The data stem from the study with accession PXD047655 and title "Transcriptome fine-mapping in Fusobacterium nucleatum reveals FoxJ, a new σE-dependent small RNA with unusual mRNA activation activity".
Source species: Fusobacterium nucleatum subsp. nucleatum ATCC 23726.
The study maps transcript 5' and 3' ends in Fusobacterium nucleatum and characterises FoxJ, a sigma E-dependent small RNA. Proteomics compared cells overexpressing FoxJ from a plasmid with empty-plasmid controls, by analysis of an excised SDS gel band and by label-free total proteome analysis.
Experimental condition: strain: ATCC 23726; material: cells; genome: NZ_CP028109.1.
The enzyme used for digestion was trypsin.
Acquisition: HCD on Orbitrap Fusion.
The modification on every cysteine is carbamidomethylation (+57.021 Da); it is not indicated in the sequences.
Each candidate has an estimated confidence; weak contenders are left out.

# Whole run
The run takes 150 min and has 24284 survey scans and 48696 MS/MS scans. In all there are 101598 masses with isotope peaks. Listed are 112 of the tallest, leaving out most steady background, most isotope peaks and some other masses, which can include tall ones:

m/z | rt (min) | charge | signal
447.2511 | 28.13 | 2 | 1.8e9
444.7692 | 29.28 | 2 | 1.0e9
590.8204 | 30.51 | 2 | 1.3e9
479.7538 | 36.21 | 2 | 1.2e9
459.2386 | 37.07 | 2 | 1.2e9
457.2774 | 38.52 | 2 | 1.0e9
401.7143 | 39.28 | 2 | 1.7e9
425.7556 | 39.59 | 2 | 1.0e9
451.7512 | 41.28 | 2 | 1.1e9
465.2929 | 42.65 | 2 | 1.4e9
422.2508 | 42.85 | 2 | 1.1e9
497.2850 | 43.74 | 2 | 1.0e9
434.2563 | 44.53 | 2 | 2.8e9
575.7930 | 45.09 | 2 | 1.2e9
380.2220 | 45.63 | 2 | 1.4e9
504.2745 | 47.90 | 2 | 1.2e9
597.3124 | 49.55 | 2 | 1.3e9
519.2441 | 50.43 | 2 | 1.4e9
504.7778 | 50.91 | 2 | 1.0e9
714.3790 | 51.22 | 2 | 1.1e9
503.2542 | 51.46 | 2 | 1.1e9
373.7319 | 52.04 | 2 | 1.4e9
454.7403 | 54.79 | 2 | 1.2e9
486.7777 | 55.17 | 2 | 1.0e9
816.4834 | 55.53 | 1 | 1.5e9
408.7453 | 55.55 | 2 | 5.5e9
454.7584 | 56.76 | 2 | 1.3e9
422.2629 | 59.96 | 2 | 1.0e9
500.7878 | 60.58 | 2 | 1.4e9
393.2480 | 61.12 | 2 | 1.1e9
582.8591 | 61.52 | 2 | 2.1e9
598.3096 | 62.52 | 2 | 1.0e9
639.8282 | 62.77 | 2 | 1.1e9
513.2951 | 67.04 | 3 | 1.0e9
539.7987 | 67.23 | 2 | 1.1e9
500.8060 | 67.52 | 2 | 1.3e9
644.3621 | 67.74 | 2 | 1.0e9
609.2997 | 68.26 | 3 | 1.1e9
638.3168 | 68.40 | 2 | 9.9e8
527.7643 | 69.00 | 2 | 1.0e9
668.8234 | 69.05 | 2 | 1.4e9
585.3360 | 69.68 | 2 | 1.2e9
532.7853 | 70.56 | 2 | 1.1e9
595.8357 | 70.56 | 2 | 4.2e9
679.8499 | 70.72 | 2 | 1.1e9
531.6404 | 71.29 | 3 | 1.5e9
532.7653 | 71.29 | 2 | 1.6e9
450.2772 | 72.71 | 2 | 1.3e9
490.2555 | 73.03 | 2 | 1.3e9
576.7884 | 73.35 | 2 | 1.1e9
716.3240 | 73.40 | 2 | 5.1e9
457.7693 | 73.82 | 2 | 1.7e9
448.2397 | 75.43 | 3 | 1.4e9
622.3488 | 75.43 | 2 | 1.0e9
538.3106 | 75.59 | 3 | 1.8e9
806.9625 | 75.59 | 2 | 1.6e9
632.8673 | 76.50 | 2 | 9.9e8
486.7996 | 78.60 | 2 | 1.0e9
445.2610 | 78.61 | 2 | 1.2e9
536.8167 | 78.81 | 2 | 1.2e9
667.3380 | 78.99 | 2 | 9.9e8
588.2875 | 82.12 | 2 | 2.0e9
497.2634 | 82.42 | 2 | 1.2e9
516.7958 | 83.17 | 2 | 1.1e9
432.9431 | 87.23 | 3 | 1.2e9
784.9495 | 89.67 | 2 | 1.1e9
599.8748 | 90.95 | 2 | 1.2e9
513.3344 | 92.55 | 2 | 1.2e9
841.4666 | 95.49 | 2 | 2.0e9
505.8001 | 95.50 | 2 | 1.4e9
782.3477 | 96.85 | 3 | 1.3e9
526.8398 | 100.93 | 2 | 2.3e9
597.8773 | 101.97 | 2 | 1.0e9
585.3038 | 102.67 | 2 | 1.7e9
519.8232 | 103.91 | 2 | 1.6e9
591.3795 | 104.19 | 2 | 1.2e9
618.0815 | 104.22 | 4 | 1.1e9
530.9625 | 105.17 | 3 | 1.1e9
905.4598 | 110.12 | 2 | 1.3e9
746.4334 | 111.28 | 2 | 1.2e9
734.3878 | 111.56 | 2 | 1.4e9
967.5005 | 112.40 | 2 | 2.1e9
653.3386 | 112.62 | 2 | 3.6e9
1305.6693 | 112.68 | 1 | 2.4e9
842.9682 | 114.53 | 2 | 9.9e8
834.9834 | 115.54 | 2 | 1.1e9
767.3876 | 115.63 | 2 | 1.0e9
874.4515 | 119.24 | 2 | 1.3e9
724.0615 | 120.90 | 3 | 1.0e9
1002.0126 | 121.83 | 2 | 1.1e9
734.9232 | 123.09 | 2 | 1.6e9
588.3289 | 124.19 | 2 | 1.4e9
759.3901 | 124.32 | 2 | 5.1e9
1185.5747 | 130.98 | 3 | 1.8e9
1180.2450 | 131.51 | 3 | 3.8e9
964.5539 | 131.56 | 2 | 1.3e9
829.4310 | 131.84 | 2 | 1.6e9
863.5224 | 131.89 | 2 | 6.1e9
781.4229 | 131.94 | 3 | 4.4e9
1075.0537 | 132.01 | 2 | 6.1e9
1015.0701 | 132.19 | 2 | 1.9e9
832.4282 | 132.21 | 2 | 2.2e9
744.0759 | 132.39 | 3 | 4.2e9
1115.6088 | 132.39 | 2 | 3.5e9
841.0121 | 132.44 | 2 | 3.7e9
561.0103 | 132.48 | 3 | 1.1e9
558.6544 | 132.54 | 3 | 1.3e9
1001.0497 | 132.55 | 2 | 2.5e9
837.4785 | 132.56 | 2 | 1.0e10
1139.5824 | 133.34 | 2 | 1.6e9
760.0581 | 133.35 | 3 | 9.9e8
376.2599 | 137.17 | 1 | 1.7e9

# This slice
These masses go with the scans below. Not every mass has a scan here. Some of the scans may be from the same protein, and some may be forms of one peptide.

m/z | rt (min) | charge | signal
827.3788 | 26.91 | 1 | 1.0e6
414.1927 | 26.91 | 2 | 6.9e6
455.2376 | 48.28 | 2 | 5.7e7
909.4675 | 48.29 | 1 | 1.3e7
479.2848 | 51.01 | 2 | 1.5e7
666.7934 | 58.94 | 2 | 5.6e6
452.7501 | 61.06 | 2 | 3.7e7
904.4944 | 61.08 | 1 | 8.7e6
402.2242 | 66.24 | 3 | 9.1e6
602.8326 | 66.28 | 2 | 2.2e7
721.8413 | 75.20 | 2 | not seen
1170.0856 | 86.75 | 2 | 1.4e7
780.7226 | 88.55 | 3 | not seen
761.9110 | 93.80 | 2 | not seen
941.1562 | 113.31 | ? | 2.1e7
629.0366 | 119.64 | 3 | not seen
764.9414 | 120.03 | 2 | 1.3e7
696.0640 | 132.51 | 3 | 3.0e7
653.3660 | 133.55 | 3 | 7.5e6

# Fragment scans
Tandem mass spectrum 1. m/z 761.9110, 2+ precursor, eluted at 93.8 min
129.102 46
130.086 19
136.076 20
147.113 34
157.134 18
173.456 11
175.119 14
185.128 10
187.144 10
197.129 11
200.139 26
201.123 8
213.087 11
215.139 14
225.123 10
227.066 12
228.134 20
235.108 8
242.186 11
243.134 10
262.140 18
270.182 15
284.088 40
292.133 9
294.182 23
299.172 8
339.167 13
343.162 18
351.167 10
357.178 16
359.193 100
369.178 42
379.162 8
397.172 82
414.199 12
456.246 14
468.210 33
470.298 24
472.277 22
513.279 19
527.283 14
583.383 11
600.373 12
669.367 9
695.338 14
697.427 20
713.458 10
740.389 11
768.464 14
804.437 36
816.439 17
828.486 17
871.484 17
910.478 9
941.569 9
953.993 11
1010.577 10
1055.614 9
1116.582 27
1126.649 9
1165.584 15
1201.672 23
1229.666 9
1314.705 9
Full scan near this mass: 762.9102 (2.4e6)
Labelled peaks: y1 +K 147.113 | y2 +D 262.140 | y3 +P 359.193 | y4 +I 472.277 | y5 +K 600.373 | y6 +I 713.458 | y7 +D 828.486 | y8 +I 941.569 | y9 +N 1055.614 | y10 +A 1126.649 | b2 +EN[Ammonia-loss] 227.066 | b3 +G 284.088 | b4 +L 397.172 | b5 +A 468.210 | b7 +NI 695.338 | y1-18 129.102 | y1-17 130.086 | b4-18 379.162 | a4 369.178 | LAN internal 299.172 | N[Ammonia-loss]GLA internal 339.167 | NID internal 343.162 | ANID internal 414.199 | NIDI internal 456.246 | IDIK internal 470.298
Candidate: EN[Ammonia-loss]GLANIDIKIPDK [0.70]
Protein: Lon protease (lon, Q8RHK0), if the peptide is right

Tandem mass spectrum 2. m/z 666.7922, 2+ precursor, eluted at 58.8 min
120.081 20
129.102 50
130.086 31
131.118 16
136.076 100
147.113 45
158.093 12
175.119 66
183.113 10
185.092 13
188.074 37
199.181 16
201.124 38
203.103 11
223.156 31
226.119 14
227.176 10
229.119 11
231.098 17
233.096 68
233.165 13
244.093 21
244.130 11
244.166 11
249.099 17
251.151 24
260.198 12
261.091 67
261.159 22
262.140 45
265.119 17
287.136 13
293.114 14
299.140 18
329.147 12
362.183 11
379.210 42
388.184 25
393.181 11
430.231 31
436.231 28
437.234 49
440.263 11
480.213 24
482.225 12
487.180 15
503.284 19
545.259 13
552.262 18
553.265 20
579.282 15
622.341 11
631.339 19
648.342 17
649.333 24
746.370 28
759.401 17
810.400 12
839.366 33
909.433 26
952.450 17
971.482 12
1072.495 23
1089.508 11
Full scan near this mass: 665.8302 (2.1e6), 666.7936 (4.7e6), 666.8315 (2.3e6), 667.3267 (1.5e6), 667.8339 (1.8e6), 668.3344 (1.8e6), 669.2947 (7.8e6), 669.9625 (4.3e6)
Labelled peaks: y1 +K 147.113 | y2 +I 260.198 | y4 +NE 503.284 | y6 +NE 746.370 | y7 +Y 909.433 | y8 +Y 1072.495 | b2 +ME 261.091 | y1-18 129.102 | y1-17 130.086 | a2 233.096 | NENE internal 487.180 | Y immonium 136.076
Candidate: MEYYNENEIK [0.99]
Protein: Holliday junction branch migration complex subunit RuvB (ruvB, Q8RE97)
Further peaks fit a co-eluting peptide: IQHIMEVSMDK, charge 2, m/z 665.83; its peaks: y2 262.140 | b3 379.210 | y3 393.181 | y4 480.213 | y5 579.282 | y7 839.366 | y8 952.450 | y9 1089.508

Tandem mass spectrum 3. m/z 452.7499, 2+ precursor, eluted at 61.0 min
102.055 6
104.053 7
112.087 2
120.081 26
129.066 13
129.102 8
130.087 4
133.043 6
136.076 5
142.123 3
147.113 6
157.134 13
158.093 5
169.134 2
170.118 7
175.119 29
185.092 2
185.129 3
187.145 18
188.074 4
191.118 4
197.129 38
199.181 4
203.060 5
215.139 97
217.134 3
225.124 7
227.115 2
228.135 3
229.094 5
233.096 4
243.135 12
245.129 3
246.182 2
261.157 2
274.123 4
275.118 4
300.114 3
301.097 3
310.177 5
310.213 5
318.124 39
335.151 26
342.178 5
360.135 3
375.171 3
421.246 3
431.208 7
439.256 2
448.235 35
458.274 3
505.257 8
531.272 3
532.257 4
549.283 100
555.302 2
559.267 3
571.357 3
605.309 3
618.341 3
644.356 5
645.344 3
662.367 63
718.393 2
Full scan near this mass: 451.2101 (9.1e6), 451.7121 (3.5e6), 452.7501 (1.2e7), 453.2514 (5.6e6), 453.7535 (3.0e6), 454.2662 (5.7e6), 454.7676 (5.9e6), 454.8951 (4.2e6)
Labelled peaks: y1 +R 175.119 | y2 +C 335.151 | y3 +I 448.235 | y4 +T 549.283 | y5 +I 662.367 | b2 +EI 243.135 | y1-17 158.093 | y2-17 318.124 | y3-17 431.208 | y4-18 531.272 | y4-17 532.257 | y5-18 644.356 | y5-17 645.344 | b2-18 225.124 | b4-18 439.256 | a1 102.055 | a2 215.139 | IC internal 274.123 | TIC internal 375.171 | R-17 immonium 112.087 | C(cam) immonium 133.043
Candidate: EIITICR [0.99]
Protein: Lon protease (lon, Q8RHK0)

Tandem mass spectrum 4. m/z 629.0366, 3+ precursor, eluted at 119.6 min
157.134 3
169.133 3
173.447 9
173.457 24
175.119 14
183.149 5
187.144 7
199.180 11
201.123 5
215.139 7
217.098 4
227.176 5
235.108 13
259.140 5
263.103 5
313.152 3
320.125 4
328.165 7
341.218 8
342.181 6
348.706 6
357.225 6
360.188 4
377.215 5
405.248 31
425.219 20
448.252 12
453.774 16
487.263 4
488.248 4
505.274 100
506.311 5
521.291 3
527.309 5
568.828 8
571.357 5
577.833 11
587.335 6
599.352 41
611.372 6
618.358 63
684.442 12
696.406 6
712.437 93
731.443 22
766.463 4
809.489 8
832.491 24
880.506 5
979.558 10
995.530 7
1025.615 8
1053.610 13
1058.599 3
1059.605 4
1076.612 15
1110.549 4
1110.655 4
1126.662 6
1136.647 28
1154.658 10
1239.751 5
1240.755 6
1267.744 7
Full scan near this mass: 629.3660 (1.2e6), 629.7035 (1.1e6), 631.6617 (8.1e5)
Labelled peaks: y1 +R 175.119 | y3 +TT 377.215 | y4 +A 448.252 | y5 +G 505.274 | y6 +I 618.358 | y7 +L 731.443 | y8 +T 832.491 | y9 +F 979.558 | y10 +P 1076.612 | y11^2 +P 587.335 | b2 +SI 201.123 | b3 +R 357.225 | b5 +IE 599.352 | b6 +L 712.437 | b7 +P 809.489 | b7^2 405.248 | b8^2 +P 453.774 | b9 +F 1053.610 | b9^2 527.309 | b10 +T 1154.658 | b10^2 577.833 | b11 +L 1267.744 | y2-17 259.140 | y3-17 360.188 | y5-18 487.263 | y5-17 488.248 | y10-18 1058.599 | b10-18 1136.647 | b10-18^2 568.828 | a5 571.357 | a6 684.442 | a9 1025.615 | a10 1126.662 | a11 1239.751 | TL-28 internal 187.144 | LI-28 internal 199.180 | TL internal 215.139 | LI internal 227.176 | PPF internal 342.181 | y10-18 isotope 1059.605 | a11 isotope 1240.755
Candidate: SIRIELPPFTLIGATTR [0.99]
Protein: Holliday junction branch migration complex subunit RuvB (ruvB, Q8RE97)
Further peaks fit a co-eluting peptide: FDDNFIALFR, charge 2, m/z 629.32; its peaks: b2 263.103 | y4 506.311 | y6 766.463 | y7 880.506 | y8 995.530

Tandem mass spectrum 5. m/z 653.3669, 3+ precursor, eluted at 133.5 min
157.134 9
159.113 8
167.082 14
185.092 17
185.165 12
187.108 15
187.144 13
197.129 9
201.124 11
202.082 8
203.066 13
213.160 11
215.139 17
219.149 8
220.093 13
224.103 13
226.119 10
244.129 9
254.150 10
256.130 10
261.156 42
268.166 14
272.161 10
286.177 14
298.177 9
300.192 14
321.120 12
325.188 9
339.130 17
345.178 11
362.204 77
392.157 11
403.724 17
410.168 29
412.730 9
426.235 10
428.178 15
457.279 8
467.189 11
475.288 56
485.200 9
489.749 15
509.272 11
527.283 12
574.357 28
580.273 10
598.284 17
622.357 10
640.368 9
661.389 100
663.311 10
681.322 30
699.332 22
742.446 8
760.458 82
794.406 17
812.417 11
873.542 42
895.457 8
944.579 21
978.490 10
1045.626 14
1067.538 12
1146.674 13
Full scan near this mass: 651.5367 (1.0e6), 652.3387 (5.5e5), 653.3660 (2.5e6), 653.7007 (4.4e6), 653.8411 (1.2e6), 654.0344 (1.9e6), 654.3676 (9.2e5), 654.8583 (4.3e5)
Labelled peaks: y2 +NK 261.156 | y3 +T 362.204 | y4 +L 475.288 | y5 +V 574.357 | y6 +S 661.389 | y7 +V 760.458 | y8 +I 873.542 | y9 +A 944.579 | y10 +T 1045.626 | y11 +T 1146.674 | b5 428.178 | b6 +G 485.200 | b7 +I 598.284 | b8 +T 699.332 | b9 +I 812.417 | y2-17 244.129 | y3-17 345.178 | y4-18 457.279 | y7-18 742.446 | b4-18 339.130 | b5-18 410.168 | b6-18 467.189 | b7-18 580.273 | b8-18 681.322 | b9-18 794.406 | b10-18 895.457 | b12-18 1067.538 | VS-28 internal 159.113 | PS-18 internal 167.082 | PS internal 185.092 | IV-28 internal 185.165 | VS internal 187.108 | IT-28 internal 187.144 | IT-18 internal 197.129 | IV internal 213.160 | IT internal 215.139 | GIT-18 internal 254.150 | PSA internal 256.130 | TAI-18 internal 268.166 | GIT internal 272.161 | TAI internal 286.177 | IVS internal 300.192 | PSAGI internal 426.235 | PSAGIT internal 527.283
Candidate: DGPSAGITITTAIVSVLTNK [0.99]
Protein: Lon protease (lon, Q8RHK0)

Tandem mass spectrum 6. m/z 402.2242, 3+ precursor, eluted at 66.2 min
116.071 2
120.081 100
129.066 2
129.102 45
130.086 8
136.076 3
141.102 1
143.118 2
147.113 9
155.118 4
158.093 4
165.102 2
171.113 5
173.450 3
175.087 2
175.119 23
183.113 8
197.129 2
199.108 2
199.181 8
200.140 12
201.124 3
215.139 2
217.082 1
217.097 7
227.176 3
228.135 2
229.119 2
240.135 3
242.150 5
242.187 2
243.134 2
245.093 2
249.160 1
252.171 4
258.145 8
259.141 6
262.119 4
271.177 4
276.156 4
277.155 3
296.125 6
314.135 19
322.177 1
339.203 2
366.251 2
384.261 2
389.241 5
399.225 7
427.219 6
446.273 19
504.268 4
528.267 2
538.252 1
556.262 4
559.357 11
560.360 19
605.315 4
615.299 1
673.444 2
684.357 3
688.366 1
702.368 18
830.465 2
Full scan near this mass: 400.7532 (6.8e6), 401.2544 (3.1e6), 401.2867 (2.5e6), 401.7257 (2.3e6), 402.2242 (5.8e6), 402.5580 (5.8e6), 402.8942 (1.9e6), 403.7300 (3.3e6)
Labelled peaks: y1 +K 147.113 | y2 +E 276.156 | y3 +L 389.241 | y4 +D 504.268 | y5 +T 605.315 | y6 +P 702.368 | y7 +K 830.465 | b2 +FN 262.119 | y1-18 129.102 | y1-17 130.086 | y2-18 258.145 | y6-18 684.357 | b2-17 245.093 | PTD-18 internal 296.125 | PTD internal 314.135 | PTDL internal 427.219 | PTDLE internal 556.262 | F immonium 120.081
Candidate: FNLKPTDLEK [0.99]
Protein: Lon protease (lon, Q8RHK0)

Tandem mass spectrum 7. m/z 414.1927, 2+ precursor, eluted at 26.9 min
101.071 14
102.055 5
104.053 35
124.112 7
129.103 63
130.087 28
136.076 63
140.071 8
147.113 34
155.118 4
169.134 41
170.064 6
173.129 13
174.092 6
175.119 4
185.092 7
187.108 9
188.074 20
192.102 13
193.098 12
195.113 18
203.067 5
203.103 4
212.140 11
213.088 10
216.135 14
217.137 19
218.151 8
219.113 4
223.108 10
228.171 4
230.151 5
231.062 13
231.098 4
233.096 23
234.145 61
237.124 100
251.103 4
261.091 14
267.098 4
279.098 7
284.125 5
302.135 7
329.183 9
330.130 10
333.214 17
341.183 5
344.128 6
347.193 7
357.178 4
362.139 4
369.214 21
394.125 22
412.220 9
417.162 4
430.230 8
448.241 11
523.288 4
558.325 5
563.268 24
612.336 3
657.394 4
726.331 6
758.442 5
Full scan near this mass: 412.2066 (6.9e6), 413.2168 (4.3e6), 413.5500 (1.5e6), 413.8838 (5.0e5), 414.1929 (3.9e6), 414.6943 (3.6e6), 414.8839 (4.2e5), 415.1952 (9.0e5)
Labelled peaks: y1 +K 147.113 | y2 +S 234.145 | y3 +V 333.214 | y4 +D 448.241 | y5 +D 563.268 | y6 +Y 726.331 | y1-18 129.103 | y1-17 130.087 | y2-18 216.135 | y4-18 430.230 | b3-18 362.139 | a2 237.124 | DVS-18 internal 284.125 | DVS internal 302.135 | DDV internal 330.130 | YDD internal 394.125 | DDVS internal 417.162 | Y immonium 136.076
Candidate: TYDDVSK [0.99]
Protein: Lon protease (lon, Q8RHK0)

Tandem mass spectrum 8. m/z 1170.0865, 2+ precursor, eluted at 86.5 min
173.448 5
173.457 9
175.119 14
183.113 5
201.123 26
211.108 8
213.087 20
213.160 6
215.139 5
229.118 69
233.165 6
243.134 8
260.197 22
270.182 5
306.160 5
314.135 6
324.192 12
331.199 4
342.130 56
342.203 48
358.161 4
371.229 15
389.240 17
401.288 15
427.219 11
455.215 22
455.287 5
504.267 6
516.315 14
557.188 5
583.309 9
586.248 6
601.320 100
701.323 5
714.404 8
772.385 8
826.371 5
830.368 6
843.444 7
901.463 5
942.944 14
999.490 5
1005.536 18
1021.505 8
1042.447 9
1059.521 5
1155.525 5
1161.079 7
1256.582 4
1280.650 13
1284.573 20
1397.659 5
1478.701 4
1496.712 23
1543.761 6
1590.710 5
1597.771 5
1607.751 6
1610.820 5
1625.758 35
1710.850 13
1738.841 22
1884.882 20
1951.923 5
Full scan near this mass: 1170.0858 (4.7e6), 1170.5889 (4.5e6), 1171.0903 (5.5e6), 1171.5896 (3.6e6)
Labelled peaks: y2 +LK 260.197 | y3 +E 389.240 | y4 +D 504.267 | y5 +P 601.320 | y6 +I 714.404 | y7 +E 843.444 | y9 +TD 1059.521 | y13 1543.761 | y13^2 772.385 | y16 +PED 1884.882 | y16^2 942.944 | y17^2 +L 999.490 | b2 +EV 229.118 | b3 +I 342.203 | b4 +L 455.287 | b10^2 583.309 | b11 +D 1280.650 | b13 +TD 1496.712 | b14 +E 1625.758 | b15 +I 1738.841 | y3-18 371.229 | y11-17 1256.582 | b2-18 211.108 | b3-18 324.192 | b13-18 1478.701 | b14-18 1607.751 | a2 201.123 | a14 1597.771 | a15 1710.850 | precursor-18^2 1161.079 | PD internal 213.087 | VI internal 213.160 | EI-28 internal 215.139 | EI internal 243.134 | PED internal 342.130 | DEI internal 358.161 | LPED internal 455.215
Candidate: EVILPEDNRVDTDEIPDELK [0.99]
Protein: Lon protease (lon, Q8RHK0)

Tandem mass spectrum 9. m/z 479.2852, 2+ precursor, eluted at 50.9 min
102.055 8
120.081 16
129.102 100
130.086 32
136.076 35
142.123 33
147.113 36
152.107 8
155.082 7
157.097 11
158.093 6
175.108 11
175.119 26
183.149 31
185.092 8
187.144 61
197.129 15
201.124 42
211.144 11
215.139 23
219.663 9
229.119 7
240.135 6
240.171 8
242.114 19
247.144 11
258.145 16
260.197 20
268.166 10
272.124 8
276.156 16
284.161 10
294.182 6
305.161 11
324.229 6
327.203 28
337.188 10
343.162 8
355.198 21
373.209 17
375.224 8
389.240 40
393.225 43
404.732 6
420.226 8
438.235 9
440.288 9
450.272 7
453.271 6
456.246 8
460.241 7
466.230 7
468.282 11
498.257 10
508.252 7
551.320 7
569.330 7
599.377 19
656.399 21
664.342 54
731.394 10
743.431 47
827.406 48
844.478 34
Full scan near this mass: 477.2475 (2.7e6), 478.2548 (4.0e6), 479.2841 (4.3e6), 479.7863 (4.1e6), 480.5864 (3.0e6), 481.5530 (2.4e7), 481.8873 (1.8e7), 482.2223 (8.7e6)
Labelled peaks: y1 +K 147.113 | y2 +E 276.156 | y3 +L 389.240 | y5 +PI 599.377 | y6 +G 656.399 | y7 +S 743.431 | y8 +T 844.478 | b2 +IT 215.139 | b5 +SGP 456.246 | b6 +I 569.330 | y1-18 129.102 | y1-17 130.086 | y2-18 258.145 | b2-18 197.129 | b3-18 284.161 | b5-18 438.235 | b6-18 551.320 | a2 187.144 | SGP internal 242.114 | GPI internal 268.166 | PIL internal 324.229 | TSGP internal 343.162 | SGPI internal 355.198 | PILE internal 453.271 | E immonium 102.055
Candidate: ITSGPILEK [0.99]
Protein: Holliday junction branch migration complex subunit RuvB (ruvB, Q8RE97)
Further peaks fit a co-eluting peptide: KYGVDAFR, charge 2, m/z 478.25; its peaks: y1 175.119 | y3 393.225 | y4 508.252 | y6 664.342 | y7 827.406

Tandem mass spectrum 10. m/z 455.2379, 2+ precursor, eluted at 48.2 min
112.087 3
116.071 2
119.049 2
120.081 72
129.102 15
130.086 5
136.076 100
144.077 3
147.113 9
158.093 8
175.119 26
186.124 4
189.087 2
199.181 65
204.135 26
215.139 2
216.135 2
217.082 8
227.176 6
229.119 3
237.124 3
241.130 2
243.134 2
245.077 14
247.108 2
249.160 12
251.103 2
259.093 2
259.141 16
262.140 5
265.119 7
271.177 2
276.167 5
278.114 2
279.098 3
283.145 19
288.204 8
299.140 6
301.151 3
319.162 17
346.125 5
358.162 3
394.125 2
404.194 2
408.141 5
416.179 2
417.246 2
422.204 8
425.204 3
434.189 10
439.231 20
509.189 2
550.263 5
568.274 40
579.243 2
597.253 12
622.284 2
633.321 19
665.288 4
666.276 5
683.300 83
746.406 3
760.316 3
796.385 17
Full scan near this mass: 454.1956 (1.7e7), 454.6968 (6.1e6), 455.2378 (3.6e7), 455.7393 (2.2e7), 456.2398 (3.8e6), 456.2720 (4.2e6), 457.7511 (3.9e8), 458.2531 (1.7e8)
Labelled peaks: y1 +R 175.119 | y2 +T 276.167 | y3 +Y 439.231 | y4 +E 568.274 | y5 +D 683.300 | y6 +I 796.385 | b2 +LI 227.176 | y1-17 158.093 | y2-17 259.141 | y3-17 422.204 | y4-18 550.263 | y5-18 665.288 | y5-17 666.276 | a2 199.181 | DE-28 internal 217.082 | ID internal 229.119 | YT-28 internal 237.124 | DE internal 245.077 | YT-18 internal 247.108 | YT internal 265.119 | IDE internal 358.162 | DEY internal 408.141 | DEYT internal 509.189 | R-17 immonium 112.087 | Y immonium 136.076
Candidate: LIDEYTR [0.99]
Protein: Lon protease (lon, Q8RHK0)
Further peaks fit a co-eluting peptide: FYYDDGK, charge 2, m/z 454.20; its peaks: y1 147.113 | y2 204.135 | y3 319.162 | y4 434.189 | y5 597.253 | y6 760.316

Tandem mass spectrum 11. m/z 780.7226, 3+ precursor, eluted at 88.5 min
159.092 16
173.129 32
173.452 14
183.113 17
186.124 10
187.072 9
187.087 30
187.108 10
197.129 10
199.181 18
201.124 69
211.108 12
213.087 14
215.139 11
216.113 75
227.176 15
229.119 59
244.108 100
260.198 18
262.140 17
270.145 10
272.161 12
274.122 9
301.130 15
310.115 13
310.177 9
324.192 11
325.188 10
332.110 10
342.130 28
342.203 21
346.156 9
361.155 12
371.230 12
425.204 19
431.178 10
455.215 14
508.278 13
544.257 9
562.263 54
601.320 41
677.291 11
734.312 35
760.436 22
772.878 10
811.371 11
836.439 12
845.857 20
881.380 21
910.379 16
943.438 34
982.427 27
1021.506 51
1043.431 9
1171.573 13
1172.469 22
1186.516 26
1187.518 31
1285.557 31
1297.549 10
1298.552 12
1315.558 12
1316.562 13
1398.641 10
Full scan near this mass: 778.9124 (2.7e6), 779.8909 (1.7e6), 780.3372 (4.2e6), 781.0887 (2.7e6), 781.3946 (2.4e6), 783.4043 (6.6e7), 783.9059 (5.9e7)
Compared with scan 8, this peptide measures about 0.99 Da heavier. Recurring here: scan 8's b2, b3, y2 and y5. Shifted by that mass, divided by the ion's charge: that scan's y13^2 to 772.878, y16^2 to 943.438.
Labelled peaks: y2 +LK 260.198 | y5 +PDE 601.320 | y13^2 772.878 | y16^2 +PED 943.438 | b2 +EV 229.119 | b3 +I 342.203 | y3-18 371.230 | b2-18 211.108 | b3-18 324.192 | a2 201.124 | DTD internal 332.110 | PED internal 342.130 | VDTD internal 431.178 | LPED internal 455.215
Candidate: EVILPEDN[Deamidated]RVDTDEIPDELK [0.80]
Protein: Lon protease (lon, Q8RHK0), if the peptide is right

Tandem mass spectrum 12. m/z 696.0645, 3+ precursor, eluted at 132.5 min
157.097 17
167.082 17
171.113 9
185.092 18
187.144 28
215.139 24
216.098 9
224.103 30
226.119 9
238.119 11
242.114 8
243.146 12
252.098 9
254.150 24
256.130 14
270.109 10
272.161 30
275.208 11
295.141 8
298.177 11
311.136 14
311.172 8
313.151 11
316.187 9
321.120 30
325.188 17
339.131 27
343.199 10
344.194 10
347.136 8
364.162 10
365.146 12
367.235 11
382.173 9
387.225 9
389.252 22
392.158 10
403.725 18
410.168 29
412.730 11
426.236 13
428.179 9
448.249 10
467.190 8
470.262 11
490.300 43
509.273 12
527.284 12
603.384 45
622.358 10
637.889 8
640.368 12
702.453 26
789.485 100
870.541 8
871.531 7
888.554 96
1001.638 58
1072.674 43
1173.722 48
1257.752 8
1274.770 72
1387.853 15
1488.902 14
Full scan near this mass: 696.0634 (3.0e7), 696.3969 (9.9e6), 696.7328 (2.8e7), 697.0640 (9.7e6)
Against scan 5, the neutral mass is about 128.09 Da heavier. The peaks in common include that scan's b5. Shifted by that mass: that scan's y2 to 389.252 (y3 here), y3 to 490.300 (y4 here), y4 to 603.384 (y5 here), y5 to 702.453 (y6 here), y6 to 789.485 (y7 here).
Labelled peaks: y2 +KK 275.208 | y3 +N 389.252 | y4 +T 490.300 | y5 +L 603.384 | y6 +V 702.453 | y7 +S 789.485 | y8 +V 888.554 | y9 +I 1001.638 | y10 +A 1072.674 | y11 +T 1173.722 | y12 +T 1274.770 | y12^2 637.889 | y13 +I 1387.853 | y14 +T 1488.902 | b3 +DGP 270.109 | b5 +SA 428.179 | y8-18 870.541 | y8-17 871.531 | y12-17 1257.752 | b3-18 252.098 | b4-18 339.131 | b5-18 410.168 | b6-18 467.190 | a3 242.114 | PS-28 internal 157.097 | PS-18 internal 167.082 | GI internal 171.113 | PS internal 185.092 | IT-28 internal 187.144 | IT internal 215.139 | TN internal 216.098 | PSA-18 internal 238.119 | NK internal 243.146 | GIT-18 internal 254.150 | PSA internal 256.130 | GIT internal 272.161 | TIT-18 internal 298.177 | GPSA internal 313.151 | TIT internal 316.187 | AGIT internal 343.199 | TNK internal 344.194 | ITTA internal 387.225 | PSAGI internal 426.236 | PSAGIT internal 527.284
Candidate: DGPSAGITITTAIVSVLTNKK [0.99]
Protein: Lon protease (lon, Q8RHK0)

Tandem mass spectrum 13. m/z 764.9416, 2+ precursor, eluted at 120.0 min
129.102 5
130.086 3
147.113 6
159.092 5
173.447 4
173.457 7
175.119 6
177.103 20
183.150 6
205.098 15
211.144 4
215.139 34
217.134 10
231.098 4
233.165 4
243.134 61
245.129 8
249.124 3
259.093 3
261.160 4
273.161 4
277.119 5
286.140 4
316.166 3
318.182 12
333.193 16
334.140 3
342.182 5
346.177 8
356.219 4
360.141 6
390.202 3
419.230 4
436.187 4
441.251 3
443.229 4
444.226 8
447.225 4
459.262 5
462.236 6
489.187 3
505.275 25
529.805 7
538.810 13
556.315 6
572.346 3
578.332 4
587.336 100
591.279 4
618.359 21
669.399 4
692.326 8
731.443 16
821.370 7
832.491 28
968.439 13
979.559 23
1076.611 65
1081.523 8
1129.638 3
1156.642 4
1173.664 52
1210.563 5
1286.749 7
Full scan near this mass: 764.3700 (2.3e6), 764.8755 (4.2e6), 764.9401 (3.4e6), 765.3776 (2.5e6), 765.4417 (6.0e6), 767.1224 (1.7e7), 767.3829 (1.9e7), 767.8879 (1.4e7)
Compared with scan 4, this peptide measures about 356.22 Da lighter. Recurring here: that scan's y1, y5, y6, y7, y8, y9, y10 and y11^2. Shifted by that mass: scan 4's b5 to 243.134 (b2 here), b6 to 356.219 (b3 here).
Labelled peaks: y1 +R 175.119 | y5 505.275 | y6 +I 618.359 | y7 +L 731.443 | y8 +T 832.491 | y9 +F 979.559 | y10 +P 1076.611 | y10^2 538.810 | y11 +P 1173.664 | y11^2 587.336 | y12 +L 1286.749 | b2 +IE 243.134 | b3 +L 356.219 | y10-18^2 529.805 | y11-17 1156.642 | y11-18^2 578.332 | a2 215.139 | LP-28 internal 183.150 | LP internal 211.144 | PF-28 internal 217.134 | PF internal 245.129 | FT internal 249.124 | PPF internal 342.182 | PFT internal 346.177 | PPFT internal 443.229 | PFTL internal 459.262 | PPFTL internal 556.315 | PFTLI internal 572.346 | PPFTLI internal 669.399
Candidate: IELPPFTLIGATTR [0.99]
Protein: Holliday junction branch migration complex subunit RuvB (ruvB, Q8RE97)
Further peaks fit a co-eluting peptide: GFIELFETEEWK, charge 2, m/z 764.37; its peaks: y1 147.113 | b2 205.098 | b3 318.182 | y2 333.193 | b4 447.225 | y3 462.236 | y4 591.279 | y5 692.326 | y6 821.370 | y7 968.439 | y8 1081.523 | y9 1210.563

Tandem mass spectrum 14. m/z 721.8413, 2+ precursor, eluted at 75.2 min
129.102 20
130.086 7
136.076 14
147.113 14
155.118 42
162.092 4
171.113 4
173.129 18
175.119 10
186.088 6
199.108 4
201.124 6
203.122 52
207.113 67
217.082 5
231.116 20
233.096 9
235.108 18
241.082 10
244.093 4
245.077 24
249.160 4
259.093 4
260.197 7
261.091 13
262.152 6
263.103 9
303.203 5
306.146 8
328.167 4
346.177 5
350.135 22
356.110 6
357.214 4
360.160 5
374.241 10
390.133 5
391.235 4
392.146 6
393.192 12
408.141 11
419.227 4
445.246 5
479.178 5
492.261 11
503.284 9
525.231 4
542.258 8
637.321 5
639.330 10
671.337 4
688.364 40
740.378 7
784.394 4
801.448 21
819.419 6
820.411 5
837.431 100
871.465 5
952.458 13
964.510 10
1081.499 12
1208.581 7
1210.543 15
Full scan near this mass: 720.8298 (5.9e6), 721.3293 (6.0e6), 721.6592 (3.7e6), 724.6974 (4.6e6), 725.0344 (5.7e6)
Labelled peaks: y1 +K 147.113 | y2 +L 260.197 | y3 +N 374.241 | y4 +E 503.284 | y6 +GQ 688.364 | y7 +I 801.448 | y8 +Y 964.510 | y10 +DE 1208.581 | b2 +SF 235.108 | b3 +D 350.135 | b4 +E 479.178 | y1-18 129.102 | y1-17 130.086 | y3-17 357.214 | y6-17 671.337 | a2 207.113 | DEY-18 internal 390.133 | FDE internal 392.146 | DEY internal 408.141 | Y immonium 136.076
Candidate: SFDEYIGQENLK [0.99]
Protein: Holliday junction branch migration complex subunit RuvB (ruvB, Q8RE97)
Further peaks fit a co-eluting peptide: VMEEDPTFVMSR, charge 2, m/z 720.83; its peaks: y1 175.119 | b2 231.116 | y2 262.152 | b3 360.160 | y3 393.192 | y4 492.261 | y5 639.330 | y6 740.378 | y7 837.431 | y8 952.458 | y9 1081.499 | y10 1210.543

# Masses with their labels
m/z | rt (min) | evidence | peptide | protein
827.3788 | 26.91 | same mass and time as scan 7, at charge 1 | TYDDVSK | lon
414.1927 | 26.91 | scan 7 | TYDDVSK | lon
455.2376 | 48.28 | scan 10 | LIDEYTR | lon
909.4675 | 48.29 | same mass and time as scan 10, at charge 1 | LIDEYTR | lon
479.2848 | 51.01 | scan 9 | ITSGPILEK | ruvB
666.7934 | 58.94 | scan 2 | MEYYNENEIK | ruvB
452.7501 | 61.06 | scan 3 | EIITICR | lon
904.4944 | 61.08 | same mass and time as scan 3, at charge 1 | EIITICR | lon
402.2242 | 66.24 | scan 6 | FNLKPTDLEK | lon
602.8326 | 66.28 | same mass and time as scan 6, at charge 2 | FNLKPTDLEK | lon
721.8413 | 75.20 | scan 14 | SFDEYIGQENLK | ruvB
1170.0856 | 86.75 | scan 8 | EVILPEDNRVDTDEIPDELK | lon
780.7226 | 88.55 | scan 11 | EVILPEDN[Deamidated]RVDTDEIPDELK (uncertain) | lon, if the peptide is right
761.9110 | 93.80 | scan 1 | EN[Ammonia-loss]GLANIDIKIPDK (uncertain) | lon, if the peptide is right
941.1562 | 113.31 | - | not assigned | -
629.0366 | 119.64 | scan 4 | SIRIELPPFTLIGATTR | ruvB
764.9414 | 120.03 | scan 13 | IELPPFTLIGATTR | ruvB
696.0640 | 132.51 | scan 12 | DGPSAGITITTAIVSVLTNKK | lon
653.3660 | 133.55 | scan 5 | DGPSAGITITTAIVSVLTNK | lon

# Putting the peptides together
- Scans 2, 4, 9, 13 and 14: 5 peptides of Holliday junction branch migration complex subunit RuvB (ruvB, Q8RE97). These scans cover residues 24-35, 82-90, 144-160 and 178-187 of its 332 residues.
- Scans 3, 5, 6, 7, 8, 10 and 12: 7 peptides of Lon protease (lon, Q8RHK0). These scans cover residues 525-531, 541-547, 561-570, 671-691, 728-747 and 757-763 of its 768 residues. Scans 1 and 11 may belong here too.